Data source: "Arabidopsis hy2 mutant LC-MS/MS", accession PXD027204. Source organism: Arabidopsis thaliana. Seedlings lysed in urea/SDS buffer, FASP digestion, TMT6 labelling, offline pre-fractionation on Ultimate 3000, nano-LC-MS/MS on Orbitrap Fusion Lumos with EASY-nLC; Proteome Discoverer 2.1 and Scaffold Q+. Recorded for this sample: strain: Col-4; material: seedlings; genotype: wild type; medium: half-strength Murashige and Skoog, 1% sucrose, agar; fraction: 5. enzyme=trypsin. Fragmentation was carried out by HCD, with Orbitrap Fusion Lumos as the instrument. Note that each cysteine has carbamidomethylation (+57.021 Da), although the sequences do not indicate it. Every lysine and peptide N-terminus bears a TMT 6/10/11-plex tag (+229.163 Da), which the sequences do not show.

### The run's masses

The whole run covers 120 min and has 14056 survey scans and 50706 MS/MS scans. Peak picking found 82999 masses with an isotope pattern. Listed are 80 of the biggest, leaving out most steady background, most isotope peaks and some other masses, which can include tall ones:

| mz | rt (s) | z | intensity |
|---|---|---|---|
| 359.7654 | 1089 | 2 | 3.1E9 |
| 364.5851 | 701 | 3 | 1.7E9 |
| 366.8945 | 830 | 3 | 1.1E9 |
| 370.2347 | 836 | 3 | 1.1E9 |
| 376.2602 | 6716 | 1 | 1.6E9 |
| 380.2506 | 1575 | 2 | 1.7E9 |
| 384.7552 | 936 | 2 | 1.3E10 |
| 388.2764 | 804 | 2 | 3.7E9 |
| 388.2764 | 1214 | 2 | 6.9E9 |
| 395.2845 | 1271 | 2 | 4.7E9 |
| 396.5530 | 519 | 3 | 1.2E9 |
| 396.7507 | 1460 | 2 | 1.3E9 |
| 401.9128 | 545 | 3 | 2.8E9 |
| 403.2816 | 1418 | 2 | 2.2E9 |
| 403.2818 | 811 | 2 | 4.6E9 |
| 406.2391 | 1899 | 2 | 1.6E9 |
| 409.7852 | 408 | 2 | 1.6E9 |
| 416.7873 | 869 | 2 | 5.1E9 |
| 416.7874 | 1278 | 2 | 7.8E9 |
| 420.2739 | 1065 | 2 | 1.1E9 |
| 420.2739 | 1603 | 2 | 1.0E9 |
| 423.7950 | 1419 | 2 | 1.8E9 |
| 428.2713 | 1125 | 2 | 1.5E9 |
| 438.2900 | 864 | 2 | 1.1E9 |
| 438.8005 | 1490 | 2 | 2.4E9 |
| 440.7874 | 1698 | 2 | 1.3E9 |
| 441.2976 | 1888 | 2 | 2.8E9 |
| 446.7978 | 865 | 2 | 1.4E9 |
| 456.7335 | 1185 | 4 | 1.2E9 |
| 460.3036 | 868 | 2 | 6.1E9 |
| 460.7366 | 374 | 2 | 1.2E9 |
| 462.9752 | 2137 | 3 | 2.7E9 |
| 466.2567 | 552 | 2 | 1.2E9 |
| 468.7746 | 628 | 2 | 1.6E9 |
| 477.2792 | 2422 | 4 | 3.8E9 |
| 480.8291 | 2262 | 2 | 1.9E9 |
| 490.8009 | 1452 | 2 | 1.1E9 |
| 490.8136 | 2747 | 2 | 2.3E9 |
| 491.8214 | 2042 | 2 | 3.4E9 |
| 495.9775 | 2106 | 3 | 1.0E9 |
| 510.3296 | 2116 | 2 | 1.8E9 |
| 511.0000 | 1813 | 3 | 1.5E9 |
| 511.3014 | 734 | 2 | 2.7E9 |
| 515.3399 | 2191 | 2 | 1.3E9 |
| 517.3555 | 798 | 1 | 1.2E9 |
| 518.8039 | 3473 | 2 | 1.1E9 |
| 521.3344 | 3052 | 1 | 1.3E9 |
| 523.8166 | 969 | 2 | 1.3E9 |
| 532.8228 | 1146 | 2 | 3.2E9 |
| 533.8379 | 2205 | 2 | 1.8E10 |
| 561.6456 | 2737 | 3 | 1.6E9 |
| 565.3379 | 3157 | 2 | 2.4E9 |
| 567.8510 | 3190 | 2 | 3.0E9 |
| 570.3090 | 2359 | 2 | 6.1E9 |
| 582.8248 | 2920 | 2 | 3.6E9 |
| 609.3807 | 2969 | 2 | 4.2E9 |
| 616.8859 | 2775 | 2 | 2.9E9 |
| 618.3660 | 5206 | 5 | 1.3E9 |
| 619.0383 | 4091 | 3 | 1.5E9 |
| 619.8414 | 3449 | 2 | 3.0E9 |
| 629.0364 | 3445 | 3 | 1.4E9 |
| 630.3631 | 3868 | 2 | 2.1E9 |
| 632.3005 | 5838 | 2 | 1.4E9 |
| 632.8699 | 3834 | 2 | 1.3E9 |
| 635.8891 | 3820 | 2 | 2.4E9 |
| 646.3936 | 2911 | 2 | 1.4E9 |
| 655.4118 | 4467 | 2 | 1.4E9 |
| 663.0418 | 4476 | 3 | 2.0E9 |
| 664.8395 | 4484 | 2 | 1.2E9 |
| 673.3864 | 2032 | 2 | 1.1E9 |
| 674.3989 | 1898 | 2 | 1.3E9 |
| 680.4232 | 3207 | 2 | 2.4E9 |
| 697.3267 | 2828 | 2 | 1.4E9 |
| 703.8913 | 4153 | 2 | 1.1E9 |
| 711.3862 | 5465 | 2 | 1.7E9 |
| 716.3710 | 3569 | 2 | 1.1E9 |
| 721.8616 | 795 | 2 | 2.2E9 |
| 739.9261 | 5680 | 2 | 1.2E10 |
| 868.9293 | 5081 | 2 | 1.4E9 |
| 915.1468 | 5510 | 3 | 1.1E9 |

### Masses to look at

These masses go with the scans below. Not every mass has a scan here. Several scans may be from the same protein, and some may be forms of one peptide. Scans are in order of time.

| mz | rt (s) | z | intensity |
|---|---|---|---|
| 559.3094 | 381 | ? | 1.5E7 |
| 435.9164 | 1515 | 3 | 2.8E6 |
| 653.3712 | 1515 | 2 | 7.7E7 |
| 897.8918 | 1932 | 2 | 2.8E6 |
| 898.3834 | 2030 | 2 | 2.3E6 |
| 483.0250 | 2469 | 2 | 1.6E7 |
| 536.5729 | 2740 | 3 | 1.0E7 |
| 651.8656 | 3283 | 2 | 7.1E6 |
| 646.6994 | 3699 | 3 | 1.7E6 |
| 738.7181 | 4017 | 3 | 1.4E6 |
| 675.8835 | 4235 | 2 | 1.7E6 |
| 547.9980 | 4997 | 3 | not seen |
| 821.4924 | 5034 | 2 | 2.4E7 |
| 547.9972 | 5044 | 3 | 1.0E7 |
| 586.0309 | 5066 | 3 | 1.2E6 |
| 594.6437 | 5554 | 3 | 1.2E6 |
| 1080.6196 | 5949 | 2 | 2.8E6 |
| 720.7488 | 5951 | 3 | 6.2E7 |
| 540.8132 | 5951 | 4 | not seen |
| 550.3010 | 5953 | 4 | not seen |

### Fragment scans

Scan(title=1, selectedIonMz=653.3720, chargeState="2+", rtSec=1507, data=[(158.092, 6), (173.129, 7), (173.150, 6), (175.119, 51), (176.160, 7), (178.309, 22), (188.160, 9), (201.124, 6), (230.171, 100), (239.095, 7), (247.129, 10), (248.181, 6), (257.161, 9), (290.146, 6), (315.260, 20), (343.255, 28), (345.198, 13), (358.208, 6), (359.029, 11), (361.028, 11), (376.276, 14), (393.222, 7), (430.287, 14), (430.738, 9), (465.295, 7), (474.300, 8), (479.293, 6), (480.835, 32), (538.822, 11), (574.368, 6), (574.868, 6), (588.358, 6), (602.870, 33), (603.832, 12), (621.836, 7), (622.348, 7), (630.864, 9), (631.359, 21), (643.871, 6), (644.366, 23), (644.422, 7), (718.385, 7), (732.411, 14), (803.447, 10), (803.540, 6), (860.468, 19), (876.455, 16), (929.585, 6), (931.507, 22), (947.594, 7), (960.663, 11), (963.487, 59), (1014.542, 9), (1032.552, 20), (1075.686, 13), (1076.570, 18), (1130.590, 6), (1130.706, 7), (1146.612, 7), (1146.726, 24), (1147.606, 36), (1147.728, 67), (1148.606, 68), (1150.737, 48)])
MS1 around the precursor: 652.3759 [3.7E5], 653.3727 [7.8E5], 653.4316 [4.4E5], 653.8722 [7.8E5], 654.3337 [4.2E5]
Fragment matches:
- 175.119: y1 +R
- 718.385: y8
- 876.455: y10 +GT
- 963.487: y11 +S
- 343.255: b1 +L
- 430.287: b2 +S
- 588.358: b4 +GT
- 732.411: b6 +GS
- 803.447: b7 +A
- 860.468: b8 +G
- 931.507: b9 +A
- 1032.552: b10 +T
- 158.092: y1-17
- 257.161: y2-17
- 358.208: y3-17
- 1014.542: b10-18
- 315.260: a1
- 644.366: p-18^2+
- 230.171: whole tag
Best candidate: LSGTGSAGATVR
P(correct): 0.99

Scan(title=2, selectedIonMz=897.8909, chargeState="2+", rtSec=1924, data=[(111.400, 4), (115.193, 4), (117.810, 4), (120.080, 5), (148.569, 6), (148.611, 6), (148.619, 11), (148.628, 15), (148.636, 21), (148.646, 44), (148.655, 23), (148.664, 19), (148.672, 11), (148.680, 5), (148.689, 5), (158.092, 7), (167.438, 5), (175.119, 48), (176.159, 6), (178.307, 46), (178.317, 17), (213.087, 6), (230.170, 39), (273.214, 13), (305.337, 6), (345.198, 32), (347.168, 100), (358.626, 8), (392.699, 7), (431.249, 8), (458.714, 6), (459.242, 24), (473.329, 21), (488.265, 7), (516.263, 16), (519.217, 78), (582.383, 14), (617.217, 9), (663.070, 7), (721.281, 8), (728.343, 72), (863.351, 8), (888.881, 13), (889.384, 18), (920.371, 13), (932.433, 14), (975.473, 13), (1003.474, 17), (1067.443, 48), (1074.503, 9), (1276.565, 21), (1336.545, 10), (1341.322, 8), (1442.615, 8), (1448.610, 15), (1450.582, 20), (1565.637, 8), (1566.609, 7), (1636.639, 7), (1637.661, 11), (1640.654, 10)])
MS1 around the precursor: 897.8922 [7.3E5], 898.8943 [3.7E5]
Fragment matches:
- 175.119: y1 +R
- 347.168: y3 +GD
- 519.217: y5 +GD
- 721.281: y7 +SD
- 863.351: y9 +AA
- 920.371: y10 +G
- 1067.443: y11 +F
- 1336.545: y14 +GPD
- 1450.582: y15 +N
- 345.198: b1 +D
- 459.242: b2 +N
- 516.263: b3 +G
- 728.343: b5 +PD
- 932.433: b7 +FG
- 1003.474: b8 +A
- 1074.503: b9 +A
- 1276.565: b11 +SD
- 1448.610: b13 +GD
- 158.092: y1-17
- 617.217: y6-17
- 431.249: a2
- 488.265: a3
- 975.473: a8
- 888.881: p-18^2+
- 889.384: p-17^2+
- 213.087: internal PD
- 120.080: F immonium
- 230.170: whole tag
Best candidate: DNGPDFGAASDGDGDR
P(correct): 0.99

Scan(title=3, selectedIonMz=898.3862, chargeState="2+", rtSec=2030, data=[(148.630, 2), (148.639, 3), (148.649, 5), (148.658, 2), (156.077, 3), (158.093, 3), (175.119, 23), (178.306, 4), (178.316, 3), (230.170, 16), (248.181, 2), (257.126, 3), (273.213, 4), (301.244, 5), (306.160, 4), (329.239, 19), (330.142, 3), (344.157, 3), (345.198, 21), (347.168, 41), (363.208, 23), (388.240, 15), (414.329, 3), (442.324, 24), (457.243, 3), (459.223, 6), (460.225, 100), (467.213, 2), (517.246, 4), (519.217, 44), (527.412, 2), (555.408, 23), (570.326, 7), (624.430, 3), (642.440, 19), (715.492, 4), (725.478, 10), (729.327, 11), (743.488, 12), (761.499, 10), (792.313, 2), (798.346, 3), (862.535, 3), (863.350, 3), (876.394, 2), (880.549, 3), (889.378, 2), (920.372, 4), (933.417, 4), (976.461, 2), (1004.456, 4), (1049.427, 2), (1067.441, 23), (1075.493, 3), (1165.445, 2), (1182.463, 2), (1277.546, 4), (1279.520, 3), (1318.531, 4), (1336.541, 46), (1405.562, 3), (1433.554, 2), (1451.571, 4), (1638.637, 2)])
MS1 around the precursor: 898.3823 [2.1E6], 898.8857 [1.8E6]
Fragment matches:
- 175.119: y1 +R
- 347.168: y3 +GD
- 519.217: y5 +GD
- 792.313: y8 +ASD
- 863.350: y9 +A
- 920.372: y10 +G
- 1067.441: y11 +F
- 1182.463: y12 +D
- 1279.520: y13 +P
- 1336.541: y14 +G
- 1451.571: y15 +D
- 345.198: b1 +D
- 460.225: b2 +D
- 517.246: b3 +G
- 729.327: b5 +PD
- 876.394: b6 +F
- 933.417: b7 +G
- 1004.456: b8 +A
- 1075.493: b9 +A
- 1277.546: b11 +SD
- 158.093: y1-17
- 330.142: y3-17
- 1049.427: y11-18
- 1165.445: y12-17
- 1318.531: y14-18
- 1433.554: y15-18
- 976.461: a8
- 889.378: p-18^2+
- 230.170: whole tag
Best candidate: DDGPDFGAASDGDGDR
P(correct): 0.99

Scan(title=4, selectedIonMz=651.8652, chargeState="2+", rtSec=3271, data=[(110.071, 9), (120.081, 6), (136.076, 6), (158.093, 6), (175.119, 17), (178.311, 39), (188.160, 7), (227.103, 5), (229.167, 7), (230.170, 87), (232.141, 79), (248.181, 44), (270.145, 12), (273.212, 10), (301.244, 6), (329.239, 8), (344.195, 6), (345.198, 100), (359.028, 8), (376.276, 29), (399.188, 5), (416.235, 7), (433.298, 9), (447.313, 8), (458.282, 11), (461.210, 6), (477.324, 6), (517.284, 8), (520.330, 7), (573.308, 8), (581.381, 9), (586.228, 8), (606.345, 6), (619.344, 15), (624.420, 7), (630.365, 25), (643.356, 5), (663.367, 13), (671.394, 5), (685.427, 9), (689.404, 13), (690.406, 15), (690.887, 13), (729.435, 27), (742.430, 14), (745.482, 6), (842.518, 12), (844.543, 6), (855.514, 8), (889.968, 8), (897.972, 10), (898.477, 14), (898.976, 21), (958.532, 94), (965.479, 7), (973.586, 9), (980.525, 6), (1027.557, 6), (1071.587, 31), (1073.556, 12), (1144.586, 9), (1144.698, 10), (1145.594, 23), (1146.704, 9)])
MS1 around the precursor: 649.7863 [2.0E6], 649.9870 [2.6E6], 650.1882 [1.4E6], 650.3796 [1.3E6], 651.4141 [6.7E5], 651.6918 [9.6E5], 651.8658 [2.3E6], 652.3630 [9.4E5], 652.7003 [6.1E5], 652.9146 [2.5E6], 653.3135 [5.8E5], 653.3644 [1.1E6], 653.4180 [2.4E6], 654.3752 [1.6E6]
Fragment matches:
- 175.119: y1 +R
- 232.141: y2 +G
- 461.210: y5 +GGD
- 958.532: y10
- 345.198: b1 +N(deam)
- 416.235: b2 +A
- 517.284: b3 +T
- 630.365: b4 +L
- 729.435: b5 +V
- 842.518: b6 +L
- 1071.587: b9 +GGD
- 158.093: y1-17
- 643.356: p-17^2+
- 230.170: whole tag
Best candidate: N(deam)ATLVLGGDGR
P(correct): 0.99

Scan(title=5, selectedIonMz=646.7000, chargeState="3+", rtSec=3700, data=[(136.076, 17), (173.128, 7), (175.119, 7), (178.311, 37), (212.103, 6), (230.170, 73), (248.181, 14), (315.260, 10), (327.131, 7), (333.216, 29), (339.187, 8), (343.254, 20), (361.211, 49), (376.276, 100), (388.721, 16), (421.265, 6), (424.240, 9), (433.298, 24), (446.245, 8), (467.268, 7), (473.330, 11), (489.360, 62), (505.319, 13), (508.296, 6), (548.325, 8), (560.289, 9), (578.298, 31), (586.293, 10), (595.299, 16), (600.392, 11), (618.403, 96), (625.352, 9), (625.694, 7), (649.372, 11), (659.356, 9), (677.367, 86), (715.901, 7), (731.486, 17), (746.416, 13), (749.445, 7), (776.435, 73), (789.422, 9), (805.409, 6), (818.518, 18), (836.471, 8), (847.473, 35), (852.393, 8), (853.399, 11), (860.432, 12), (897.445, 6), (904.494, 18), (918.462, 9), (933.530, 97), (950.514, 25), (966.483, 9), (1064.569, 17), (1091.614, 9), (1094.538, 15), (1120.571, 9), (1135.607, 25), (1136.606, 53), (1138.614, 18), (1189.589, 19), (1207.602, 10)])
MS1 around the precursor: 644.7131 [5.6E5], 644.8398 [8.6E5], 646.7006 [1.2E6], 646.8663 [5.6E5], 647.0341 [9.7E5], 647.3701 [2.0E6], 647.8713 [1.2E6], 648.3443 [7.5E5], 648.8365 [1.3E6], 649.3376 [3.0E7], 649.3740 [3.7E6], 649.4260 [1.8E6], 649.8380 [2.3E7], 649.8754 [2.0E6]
Fragment matches:
- 376.276: y1 +K
- 489.360: y2 +I
- 618.403: y3 +E
- 731.486: y4 +I
- 818.518: y5 +S
- 1091.614: y8 +GTD
- 578.298: b4
- 677.367: b5 +V
- 776.435: b6 +V
- 847.473: b7 +A
- 904.494: b8 +G
- 1120.571: b10 +TD
- 1207.602: b11 +S
- 600.392: y3-18
- 715.901: y12-17^2+
- 560.289: b4-18
- 659.356: b5-18
- 1189.589: b11-18
- 649.372: a5
- 230.170: whole tag
Best candidate: SSSSVVAGTDSIEIK
P(correct): 0.99

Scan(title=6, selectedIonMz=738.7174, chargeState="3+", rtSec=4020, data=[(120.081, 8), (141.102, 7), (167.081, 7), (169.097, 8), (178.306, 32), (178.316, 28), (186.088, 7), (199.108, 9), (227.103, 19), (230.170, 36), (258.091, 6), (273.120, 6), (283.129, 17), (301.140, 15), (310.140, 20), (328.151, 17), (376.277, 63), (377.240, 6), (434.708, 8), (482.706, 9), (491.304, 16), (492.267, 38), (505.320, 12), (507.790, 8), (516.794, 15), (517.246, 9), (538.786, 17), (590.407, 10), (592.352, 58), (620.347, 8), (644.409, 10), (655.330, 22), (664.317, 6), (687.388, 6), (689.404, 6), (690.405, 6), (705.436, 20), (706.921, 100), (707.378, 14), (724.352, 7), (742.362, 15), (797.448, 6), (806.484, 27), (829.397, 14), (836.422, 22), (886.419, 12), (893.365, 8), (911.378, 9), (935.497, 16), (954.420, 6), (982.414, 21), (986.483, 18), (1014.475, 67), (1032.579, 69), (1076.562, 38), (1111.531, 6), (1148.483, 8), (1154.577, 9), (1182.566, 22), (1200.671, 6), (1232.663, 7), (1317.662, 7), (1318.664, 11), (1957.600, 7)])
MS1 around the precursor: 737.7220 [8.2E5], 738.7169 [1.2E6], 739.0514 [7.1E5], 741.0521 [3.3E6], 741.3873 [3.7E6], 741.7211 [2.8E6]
Fragment matches:
- 376.277: y1 +K
- 491.304: y2 +D
- 592.352: y3 +T
- 705.436: y4 +I
- 806.484: y5 +T
- 1032.579: y7 +PE
- 516.794: y7^2+
- 1200.671: y9 +PA
- 377.240: b1 +F
- 492.267: b2 +N(deam)
- 655.330: b3 +Y
- 742.362: b4 +S
- 829.397: b5 +S
- 886.419: b6 +G
- 1014.475: b7 +Q
- 1111.531: b8 +P
- 1182.566: b9 +A
- 507.790: y7-18^2+
- 724.352: b4-18
- 986.483: a7
- 1154.577: a9
- 141.102: internal PA-28
- 169.097: internal PA
- 186.088: internal GQ
- 199.108: internal PE-28
- 227.103: internal PE
- 273.120: internal SGQ
- 310.140: internal PET-18
- 328.151: internal PET
- 120.081: F immonium
- 230.170: whole tag
Best candidate: FN(deam)YSSGQPAPETITDK
P(correct): 0.99

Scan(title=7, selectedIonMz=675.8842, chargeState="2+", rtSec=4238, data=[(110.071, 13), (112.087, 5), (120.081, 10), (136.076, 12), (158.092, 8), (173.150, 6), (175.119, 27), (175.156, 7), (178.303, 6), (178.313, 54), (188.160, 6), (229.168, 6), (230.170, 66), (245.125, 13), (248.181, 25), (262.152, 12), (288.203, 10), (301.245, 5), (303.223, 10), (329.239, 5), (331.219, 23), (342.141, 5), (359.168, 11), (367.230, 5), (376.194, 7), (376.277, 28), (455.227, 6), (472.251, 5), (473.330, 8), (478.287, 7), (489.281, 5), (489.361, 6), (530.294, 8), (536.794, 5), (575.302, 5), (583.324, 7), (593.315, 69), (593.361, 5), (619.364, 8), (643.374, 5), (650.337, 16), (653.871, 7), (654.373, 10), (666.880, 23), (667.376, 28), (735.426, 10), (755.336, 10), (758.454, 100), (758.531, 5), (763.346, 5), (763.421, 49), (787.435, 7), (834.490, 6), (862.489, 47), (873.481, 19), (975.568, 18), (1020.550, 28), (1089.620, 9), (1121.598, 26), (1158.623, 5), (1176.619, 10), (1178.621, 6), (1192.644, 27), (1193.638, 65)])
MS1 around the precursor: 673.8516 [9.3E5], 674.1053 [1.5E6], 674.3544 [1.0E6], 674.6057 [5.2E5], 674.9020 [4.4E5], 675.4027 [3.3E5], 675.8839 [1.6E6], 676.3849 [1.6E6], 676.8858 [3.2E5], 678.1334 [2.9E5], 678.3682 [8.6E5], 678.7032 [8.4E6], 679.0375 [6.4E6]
Fragment matches:
- 175.119: y1 +R
- 262.152: y2 +S
- 376.194: y3 +N
- 489.281: y4 +L
- 758.454: y7 +GLV
- 873.481: y8 +D
- 1020.550: y9 +F
- 331.219: b1 +T
- 478.287: b2 +F
- 593.315: b3 +D
- 650.337: b4 +G
- 763.421: b5 +L
- 862.489: b6 +V
- 975.568: b7 +L
- 1089.620: b8 +N
- 158.092: y1-17
- 245.125: y2-17
- 359.168: y3-17
- 472.251: y4-17
- 575.302: b3-18
- 303.223: a1
- 735.426: a5
- 834.490: a6
- 666.880: p-18^2+
- 667.376: p-17^2+
- 112.087: R-17 immonium
- 120.081: F immonium
- 230.170: whole tag
Best candidate: TFDGLVLNSR
P(correct): 0.99

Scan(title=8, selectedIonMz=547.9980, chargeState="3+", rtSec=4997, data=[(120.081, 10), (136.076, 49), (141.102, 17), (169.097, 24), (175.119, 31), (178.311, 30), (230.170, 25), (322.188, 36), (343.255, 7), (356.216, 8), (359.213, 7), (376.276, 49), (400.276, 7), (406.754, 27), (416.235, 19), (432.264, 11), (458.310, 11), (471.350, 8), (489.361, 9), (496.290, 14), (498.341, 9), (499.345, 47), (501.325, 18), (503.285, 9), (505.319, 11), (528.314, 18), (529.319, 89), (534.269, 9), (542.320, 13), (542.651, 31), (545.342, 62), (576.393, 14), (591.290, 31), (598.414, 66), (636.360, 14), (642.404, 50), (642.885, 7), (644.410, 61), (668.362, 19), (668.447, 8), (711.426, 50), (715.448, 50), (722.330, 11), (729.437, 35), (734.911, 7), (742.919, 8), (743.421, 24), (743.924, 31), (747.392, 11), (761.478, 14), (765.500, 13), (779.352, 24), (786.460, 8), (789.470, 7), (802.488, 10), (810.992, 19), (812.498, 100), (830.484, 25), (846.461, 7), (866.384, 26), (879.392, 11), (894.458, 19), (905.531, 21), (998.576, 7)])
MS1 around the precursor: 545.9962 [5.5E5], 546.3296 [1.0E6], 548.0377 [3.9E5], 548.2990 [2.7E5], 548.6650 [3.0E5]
Fragment matches:
- 175.119: y1 +R
- 458.310: y4 +AVI
- 545.342: y5 +S
- 644.410: y6 +V
- 715.448: y7 +A
- 812.498: y8 +P
- 406.754: y8^2+
- 359.213: b1 +E
- 416.235: b2 +G
- 529.319: b3 +I
- 642.404: b4 +L
- 729.437: b5 +S
- 830.484: b6 +T
- 998.576: b8 +PA
- 528.314: y5-17
- 711.426: b5-18
- 501.325: a3
- 802.488: a6
- 542.320: p-17^3+
- 141.102: internal PA-28
- 169.097: internal PA
- 230.170: whole tag
Best candidate: EGILSTPAVSAVIR
P(correct): 0.99

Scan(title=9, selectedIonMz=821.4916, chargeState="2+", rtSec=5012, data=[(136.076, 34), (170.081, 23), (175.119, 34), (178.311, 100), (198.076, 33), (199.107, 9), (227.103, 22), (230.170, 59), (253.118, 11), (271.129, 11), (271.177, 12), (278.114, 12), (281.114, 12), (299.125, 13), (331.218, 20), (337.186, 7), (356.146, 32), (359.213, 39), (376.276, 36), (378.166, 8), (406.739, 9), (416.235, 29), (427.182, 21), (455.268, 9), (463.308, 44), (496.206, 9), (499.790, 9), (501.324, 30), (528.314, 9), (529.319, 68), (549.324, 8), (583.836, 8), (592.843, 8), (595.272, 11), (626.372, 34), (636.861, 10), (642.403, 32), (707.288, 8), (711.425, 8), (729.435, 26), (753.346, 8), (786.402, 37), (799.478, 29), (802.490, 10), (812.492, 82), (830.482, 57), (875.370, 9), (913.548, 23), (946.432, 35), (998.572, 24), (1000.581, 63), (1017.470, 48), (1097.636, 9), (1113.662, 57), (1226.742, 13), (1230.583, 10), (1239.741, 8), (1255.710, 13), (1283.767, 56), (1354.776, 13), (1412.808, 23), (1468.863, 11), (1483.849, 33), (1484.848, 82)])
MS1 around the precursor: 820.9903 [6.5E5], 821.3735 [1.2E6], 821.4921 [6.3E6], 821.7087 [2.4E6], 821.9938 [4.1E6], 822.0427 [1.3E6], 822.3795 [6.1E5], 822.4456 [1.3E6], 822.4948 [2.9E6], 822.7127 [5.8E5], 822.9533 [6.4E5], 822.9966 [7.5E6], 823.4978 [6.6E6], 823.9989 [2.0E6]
Same neutral mass as scan 8, in a different charge state and at about the same time. Shared peaks include scan 8's b2, b3, b4, b5, b6, b8, y1 and y8.
Fragment matches:
- 175.119: y1 +R
- 812.492: y8
- 913.548: y9 +T
- 1000.581: y10 +S
- 1113.662: y11 +L
- 1226.742: y12 +I
- 1283.767: y13 +G
- 359.213: b1 +E
- 416.235: b2 +G
- 529.319: b3 +I
- 642.403: b4 +L
- 729.435: b5 +S
- 830.482: b6 +T
- 998.572: b8 +PA
- 1097.636: b9 +V
- 1255.710: b11 +SA
- 1354.776: b12 +V
- 271.177: y2-17
- 528.314: y5-17
- 711.425: b5-18
- 331.218: a1
- 501.324: a3
- 802.490: a6
- 199.107: internal TP
- 230.170: whole tag
Best candidate: EGILSTPAVSAVIR
P(correct): 0.99

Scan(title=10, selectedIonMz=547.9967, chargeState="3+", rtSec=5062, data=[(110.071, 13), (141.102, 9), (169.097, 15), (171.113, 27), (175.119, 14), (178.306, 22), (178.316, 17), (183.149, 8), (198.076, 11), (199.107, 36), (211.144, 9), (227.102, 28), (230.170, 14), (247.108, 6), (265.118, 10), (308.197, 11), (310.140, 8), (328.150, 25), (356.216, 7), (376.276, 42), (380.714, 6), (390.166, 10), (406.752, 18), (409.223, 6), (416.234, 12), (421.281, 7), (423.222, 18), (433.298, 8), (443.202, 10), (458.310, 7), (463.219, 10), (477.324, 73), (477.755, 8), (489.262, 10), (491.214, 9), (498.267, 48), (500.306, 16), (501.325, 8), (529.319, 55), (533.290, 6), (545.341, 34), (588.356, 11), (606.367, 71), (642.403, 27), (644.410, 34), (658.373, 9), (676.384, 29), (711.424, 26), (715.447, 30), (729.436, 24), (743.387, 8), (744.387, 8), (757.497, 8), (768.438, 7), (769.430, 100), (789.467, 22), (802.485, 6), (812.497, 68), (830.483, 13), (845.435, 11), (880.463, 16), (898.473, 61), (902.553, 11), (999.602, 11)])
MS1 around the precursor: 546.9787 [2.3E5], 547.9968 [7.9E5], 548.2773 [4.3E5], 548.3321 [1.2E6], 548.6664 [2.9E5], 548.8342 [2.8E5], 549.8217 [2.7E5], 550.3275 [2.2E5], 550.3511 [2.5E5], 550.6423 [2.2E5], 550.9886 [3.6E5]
Same neutral mass as scan 9, in a different charge state. Shared peaks include that scan's b2, b3, b4, b5, b6, y1 and y8.
Fragment matches:
- 175.119: y1 +R
- 458.310: y4 +AVI
- 545.341: y5 +S
- 644.410: y6 +V
- 715.447: y7 +A
- 812.497: y8 +P
- 406.752: y8^2+
- 416.234: b2 +EG
- 529.319: b3 +I
- 642.403: b4 +L
- 729.436: b5 +S
- 830.483: b6 +T
- 711.424: b5-18
- 501.325: a3
- 802.485: a6
- 230.170: whole tag
Best candidate: EGILSTPAVSAVIR
P(correct): 0.99

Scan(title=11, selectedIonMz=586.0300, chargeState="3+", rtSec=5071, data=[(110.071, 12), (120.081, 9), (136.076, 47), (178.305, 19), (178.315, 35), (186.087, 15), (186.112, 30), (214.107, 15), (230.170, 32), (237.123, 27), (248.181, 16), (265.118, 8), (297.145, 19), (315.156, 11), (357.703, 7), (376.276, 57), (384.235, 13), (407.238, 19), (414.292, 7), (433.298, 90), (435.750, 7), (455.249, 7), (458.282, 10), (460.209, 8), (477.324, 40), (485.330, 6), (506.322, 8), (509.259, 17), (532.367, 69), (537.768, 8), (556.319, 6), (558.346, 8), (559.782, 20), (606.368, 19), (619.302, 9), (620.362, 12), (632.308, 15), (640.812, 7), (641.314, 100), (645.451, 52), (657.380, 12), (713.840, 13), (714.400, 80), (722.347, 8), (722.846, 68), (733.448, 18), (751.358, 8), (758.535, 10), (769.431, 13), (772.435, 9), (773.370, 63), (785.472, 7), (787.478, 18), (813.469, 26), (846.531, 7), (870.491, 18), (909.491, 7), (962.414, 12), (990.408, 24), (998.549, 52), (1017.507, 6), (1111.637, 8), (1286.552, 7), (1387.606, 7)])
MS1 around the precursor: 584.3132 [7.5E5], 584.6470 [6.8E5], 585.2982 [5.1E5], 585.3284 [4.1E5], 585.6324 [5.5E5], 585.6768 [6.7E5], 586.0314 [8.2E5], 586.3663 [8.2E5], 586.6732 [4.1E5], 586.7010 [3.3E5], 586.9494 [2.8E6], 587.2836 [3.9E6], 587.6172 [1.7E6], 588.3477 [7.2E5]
Fragment matches:
- 376.276: y1 +K
- 433.298: y2 +G
- 532.367: y3 +V
- 645.451: y4 +L
- 758.535: y5 +I
- 414.292: b2 +IA
- 485.330: b3 +A
- 657.380: b5 +GN(deam)
- 714.400: b6 +G
- 813.469: b7 +V
- 870.491: b8 +G
- 998.549: b9 +Q
- 1111.637: b10 +I
- 785.472: a7
- 230.170: whole tag
Best candidate: IAAGN(deam)GVGQILVGK
P(correct): 0.98

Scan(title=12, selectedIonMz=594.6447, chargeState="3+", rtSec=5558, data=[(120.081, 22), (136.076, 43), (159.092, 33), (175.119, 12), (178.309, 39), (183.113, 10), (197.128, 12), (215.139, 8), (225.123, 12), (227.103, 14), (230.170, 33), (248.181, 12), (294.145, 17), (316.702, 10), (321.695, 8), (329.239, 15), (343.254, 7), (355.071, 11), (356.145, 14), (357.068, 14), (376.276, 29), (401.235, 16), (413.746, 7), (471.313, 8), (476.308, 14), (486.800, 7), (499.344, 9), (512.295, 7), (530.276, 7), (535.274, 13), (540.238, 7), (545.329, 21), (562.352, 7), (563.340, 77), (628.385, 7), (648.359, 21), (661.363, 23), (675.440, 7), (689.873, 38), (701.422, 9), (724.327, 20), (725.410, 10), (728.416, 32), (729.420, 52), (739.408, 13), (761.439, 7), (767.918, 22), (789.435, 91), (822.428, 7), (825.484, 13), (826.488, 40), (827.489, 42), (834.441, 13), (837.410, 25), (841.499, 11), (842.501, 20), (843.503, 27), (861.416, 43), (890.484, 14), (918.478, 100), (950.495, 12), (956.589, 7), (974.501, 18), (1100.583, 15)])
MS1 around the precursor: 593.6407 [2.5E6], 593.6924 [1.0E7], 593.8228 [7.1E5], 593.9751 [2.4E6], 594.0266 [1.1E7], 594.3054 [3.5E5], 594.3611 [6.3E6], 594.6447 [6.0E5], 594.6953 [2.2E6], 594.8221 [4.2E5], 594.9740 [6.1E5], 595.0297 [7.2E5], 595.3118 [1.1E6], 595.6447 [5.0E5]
Fragment matches: none
Best candidate: unidentified

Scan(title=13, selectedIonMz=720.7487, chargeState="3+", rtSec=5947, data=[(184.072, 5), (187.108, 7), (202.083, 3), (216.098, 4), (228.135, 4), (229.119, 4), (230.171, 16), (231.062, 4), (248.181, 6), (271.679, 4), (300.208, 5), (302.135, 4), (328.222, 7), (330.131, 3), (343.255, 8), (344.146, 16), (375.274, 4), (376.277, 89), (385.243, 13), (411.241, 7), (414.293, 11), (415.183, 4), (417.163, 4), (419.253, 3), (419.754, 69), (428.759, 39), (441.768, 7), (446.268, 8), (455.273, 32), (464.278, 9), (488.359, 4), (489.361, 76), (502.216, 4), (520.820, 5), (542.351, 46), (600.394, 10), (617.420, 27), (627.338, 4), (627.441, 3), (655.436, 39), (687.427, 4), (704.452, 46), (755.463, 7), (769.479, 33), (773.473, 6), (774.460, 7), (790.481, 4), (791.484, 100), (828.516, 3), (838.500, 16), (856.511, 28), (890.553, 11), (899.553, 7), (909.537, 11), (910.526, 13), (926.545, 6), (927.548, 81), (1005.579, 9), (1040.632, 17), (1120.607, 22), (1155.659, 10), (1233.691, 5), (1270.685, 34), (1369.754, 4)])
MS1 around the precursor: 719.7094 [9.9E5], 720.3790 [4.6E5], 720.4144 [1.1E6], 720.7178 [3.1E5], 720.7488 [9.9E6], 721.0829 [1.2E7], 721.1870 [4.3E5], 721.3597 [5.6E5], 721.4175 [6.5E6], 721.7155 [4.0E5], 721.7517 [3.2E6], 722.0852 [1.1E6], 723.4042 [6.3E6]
Fragment matches:
- 376.277: y1 +K
- 489.361: y2 +L
- 617.420: y3 +Q
- 704.452: y4 +S
- 791.484: y5 +S
- 890.553: y6 +V
- 1005.579: y7 +D
- 1120.607: y8 +D
- 1233.691: y9 +I
- 343.255: b1 +I
- 414.293: b2 +A
- 542.351: b3 +Q
- 655.436: b4 +L
- 769.479: b5 +N
- 856.511: b6 +S
- 927.548: b7 +A
- 1040.632: b8 +I
- 1155.659: b9 +D
- 1270.685: b10 +D
- 1369.754: b11 +V
- 600.394: y3-17
- 687.427: y4-17
- 773.473: y5-18
- 774.460: y5-17
- 838.500: b6-18
- 909.537: b7-18
- 910.526: b7-17
- 627.441: a4
- 828.516: a6
- 899.553: a7
- 184.072: internal NS-18
- 187.108: internal VS
- 202.083: internal NS
- 216.098: internal SQ
- 228.135: internal LN
- 229.119: internal ID
- 231.062: internal DD
- 302.135: internal DVS
- 330.131: internal DDV
- 344.146: internal IDD
- 415.183: internal AIDD
- 417.163: internal DDVS
- 230.171: whole tag
Best candidate: IAQLNSAIDDVSSQLK
P(correct): 0.99

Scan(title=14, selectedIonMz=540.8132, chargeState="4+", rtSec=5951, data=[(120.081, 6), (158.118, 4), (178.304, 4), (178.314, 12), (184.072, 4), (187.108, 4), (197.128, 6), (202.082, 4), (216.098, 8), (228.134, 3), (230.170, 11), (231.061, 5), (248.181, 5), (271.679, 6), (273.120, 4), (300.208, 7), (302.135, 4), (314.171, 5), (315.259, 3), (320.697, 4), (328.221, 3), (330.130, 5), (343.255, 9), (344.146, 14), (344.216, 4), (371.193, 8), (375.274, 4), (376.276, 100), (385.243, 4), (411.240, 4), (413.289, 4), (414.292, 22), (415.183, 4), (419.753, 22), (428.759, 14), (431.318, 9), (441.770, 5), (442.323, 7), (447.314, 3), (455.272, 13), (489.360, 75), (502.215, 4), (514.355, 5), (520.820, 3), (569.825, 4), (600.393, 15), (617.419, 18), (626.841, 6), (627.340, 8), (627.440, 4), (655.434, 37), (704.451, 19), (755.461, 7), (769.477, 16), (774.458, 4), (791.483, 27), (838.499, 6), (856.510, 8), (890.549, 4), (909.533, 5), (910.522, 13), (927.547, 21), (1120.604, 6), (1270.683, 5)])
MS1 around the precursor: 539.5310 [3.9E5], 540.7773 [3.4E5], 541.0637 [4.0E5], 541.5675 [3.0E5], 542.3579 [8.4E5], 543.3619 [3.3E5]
The same neutral mass as scan 13, in a different charge state and at about the same time. Shared peaks include that scan's b10, y1, y2, y3, y4, y5, y6 and y8.
Fragment matches:
- 376.276: y1 +K
- 489.360: y2 +L
- 617.419: y3 +Q
- 704.451: y4 +S
- 791.483: y5 +S
- 890.549: y6 +V
- 1120.604: y8 +DD
- 343.255: b1 +I
- 414.292: b2 +A
- 655.434: b4 +QL
- 769.477: b5 +N
- 856.510: b6 +S
- 927.547: b7 +A
- 1270.683: b10 +IDD
- 600.393: y3-17
- 344.216: y4-17^2+
- 774.458: y5-17
- 838.499: b6-18
- 909.533: b7-18
- 910.522: b7-17
- 315.259: a1
- 514.355: a3
- 627.440: a4
- 184.072: internal NS-18
- 187.108: internal VS
- 202.082: internal NS
- 216.098: internal SQ
- 228.134: internal LN
- 231.061: internal DD
- 273.120: internal NSA
- 302.135: internal DVS
- 330.130: internal DDV
- 344.146: internal IDD
- 415.183: internal AIDD
- 230.170: whole tag
Best candidate: IAQLNSAIDDVSSQLK
P(correct): 0.99

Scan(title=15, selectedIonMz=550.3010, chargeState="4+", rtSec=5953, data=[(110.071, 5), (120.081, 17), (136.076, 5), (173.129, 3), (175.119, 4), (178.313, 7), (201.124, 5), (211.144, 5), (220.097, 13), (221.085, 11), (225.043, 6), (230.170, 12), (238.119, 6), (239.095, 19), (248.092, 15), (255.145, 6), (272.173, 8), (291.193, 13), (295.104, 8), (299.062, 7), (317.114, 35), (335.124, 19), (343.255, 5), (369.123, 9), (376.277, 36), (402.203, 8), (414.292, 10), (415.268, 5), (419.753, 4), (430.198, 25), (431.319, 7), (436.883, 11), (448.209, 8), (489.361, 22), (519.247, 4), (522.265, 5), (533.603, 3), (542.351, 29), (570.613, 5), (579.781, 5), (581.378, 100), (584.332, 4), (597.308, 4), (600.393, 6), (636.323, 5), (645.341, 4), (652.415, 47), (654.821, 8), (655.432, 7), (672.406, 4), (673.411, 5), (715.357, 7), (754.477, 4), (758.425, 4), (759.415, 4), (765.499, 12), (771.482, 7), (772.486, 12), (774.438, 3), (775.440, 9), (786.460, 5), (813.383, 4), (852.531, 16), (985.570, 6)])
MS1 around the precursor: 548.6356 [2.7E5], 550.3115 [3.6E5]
Compared with scan 13, the neutral mass is about 37.95 Da heavier. Shared peaks include that scan's b1, b2, b3, b4, y1 and y2.
Fragment matches:
- 376.277: y1 +K
- 489.361: y2 +L
- 522.265: y7^2+
- 579.781: y8^2+ +D
- 636.323: y9^2+ +I
- 715.357: y11^2+ +SA
- 343.255: b1 +I
- 414.292: b2 +A
- 542.351: b3 +Q
- 655.432: b4 +L
- 600.393: y3-17
- 230.170: whole tag
Best candidate: IAQLNSAIDDVSSQLK with a calcium ion in place of two protons (+37.947 Da); the site is not settled
P(correct): 0.90

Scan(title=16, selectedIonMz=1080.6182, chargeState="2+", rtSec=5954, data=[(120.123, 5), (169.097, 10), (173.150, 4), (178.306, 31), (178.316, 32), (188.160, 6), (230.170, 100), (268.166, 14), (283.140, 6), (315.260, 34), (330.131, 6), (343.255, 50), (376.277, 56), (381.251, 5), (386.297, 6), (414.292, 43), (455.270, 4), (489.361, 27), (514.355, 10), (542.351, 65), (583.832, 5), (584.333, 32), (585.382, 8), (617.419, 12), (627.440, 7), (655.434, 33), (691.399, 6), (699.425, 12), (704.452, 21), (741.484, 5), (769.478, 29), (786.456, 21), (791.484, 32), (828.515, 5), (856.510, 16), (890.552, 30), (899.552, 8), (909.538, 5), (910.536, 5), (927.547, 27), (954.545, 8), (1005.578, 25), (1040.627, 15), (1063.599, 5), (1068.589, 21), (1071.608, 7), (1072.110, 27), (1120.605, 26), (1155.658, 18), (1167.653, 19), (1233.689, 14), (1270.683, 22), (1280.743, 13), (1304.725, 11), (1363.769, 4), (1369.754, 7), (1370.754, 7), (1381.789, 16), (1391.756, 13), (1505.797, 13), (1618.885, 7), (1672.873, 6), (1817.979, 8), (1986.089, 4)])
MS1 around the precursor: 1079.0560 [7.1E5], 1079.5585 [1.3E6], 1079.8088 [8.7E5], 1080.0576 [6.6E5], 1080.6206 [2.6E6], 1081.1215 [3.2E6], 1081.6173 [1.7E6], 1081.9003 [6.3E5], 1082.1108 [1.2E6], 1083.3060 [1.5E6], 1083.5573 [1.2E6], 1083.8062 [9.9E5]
Same neutral mass as scan 14, in a different charge state and at about the same time. Shared peaks include that scan's b10, y1, y2, y3, y4, y5, y6 and y8.
Fragment matches:
- 376.277: y1 +K
- 489.361: y2 +L
- 617.419: y3 +Q
- 704.452: y4 +S
- 791.484: y5 +S
- 890.552: y6 +V
- 1005.578: y7 +D
- 1120.605: y8 +D
- 1233.689: y9 +I
- 1304.725: y10 +A
- 1391.756: y11 +S
- 1505.797: y12 +N
- 1618.885: y13 +L
- 1817.979: y15 +AQ
- 343.255: b1 +I
- 414.292: b2 +A
- 542.351: b3 +Q
- 655.434: b4 +L
- 769.478: b5 +N
- 856.510: b6 +S
- 927.547: b7 +A
- 1040.627: b8 +I
- 1155.658: b9 +D
- 1270.683: b10 +D
- 1369.754: b11 +V
- 909.538: b7-18
- 315.260: a1
- 386.297: a2
- 514.355: a3
- 627.440: a4
- 741.484: a5
- 828.515: a6
- 899.552: a7
- 1071.608: p-18^2+
- 1072.110: p-17^2+
- 330.131: internal DDV
- 230.170: whole tag
- 910.536: b7-18 iso1
- 1370.754: b11 iso1
Best candidate: IAQLNSAIDDVSSQLK
P(correct): 0.99

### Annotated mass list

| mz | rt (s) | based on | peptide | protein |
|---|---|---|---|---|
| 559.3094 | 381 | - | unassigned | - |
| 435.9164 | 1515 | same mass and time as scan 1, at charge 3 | LSGTGSAGATVR | PGMP |
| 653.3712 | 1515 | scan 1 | LSGTGSAGATVR | PGMP |
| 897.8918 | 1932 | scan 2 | DNGPDFGAASDGDGDR | PGMP |
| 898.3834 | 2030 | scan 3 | DDGPDFGAASDGDGDR | PGMP (or a close relative) |
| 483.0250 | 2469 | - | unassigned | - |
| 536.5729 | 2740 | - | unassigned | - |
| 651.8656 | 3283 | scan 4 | N(deam)ATLVLGGDGR | PGMP |
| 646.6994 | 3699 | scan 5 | SSSSVVAGTDSIEIK | PGMP |
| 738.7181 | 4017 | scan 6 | FN(deam)YSSGQPAPETITDK | PGMP |
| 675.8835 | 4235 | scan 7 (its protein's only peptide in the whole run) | TFDGLVLNSR | PDIL1-5 (rests on one peptide) |
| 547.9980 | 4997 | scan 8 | EGILSTPAVSAVIR | PGMP |
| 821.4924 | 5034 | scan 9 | EGILSTPAVSAVIR | PGMP |
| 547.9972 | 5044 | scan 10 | EGILSTPAVSAVIR | PGMP |
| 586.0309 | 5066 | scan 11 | IAAGN(deam)GVGQILVGK | PGMP |
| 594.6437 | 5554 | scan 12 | unassigned | - |
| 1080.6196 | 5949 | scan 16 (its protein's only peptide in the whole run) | IAQLNSAIDDVSSQLK | hypothetical protein (A0A7G2DYR0) (rests on one peptide) |
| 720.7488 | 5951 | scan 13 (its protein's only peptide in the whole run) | IAQLNSAIDDVSSQLK | hypothetical protein (A0A7G2DYR0) (rests on one peptide) |
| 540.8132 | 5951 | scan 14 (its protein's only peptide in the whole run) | IAQLNSAIDDVSSQLK | hypothetical protein (A0A7G2DYR0) (rests on one peptide) |
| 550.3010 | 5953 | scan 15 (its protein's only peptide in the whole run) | IAQLNSAIDDVSSQLK + a calcium ion in place of two protons (+37.947 Da) (site open) | hypothetical protein (A0A7G2DYR0) (rests on one peptide) |

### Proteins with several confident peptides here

- Scans 1, 2, 3, 4, 5, 6, 8, 9, 10 and 11: 8 peptides of Phosphoglucomutase, chloroplastic (PGMP, Q9SCY0). These scans cover residues 56-70, 118-128, 141-168, 195-210, 336-351 and 565-576 of its 623 residues. 1 of the peptides could also come from a close relative.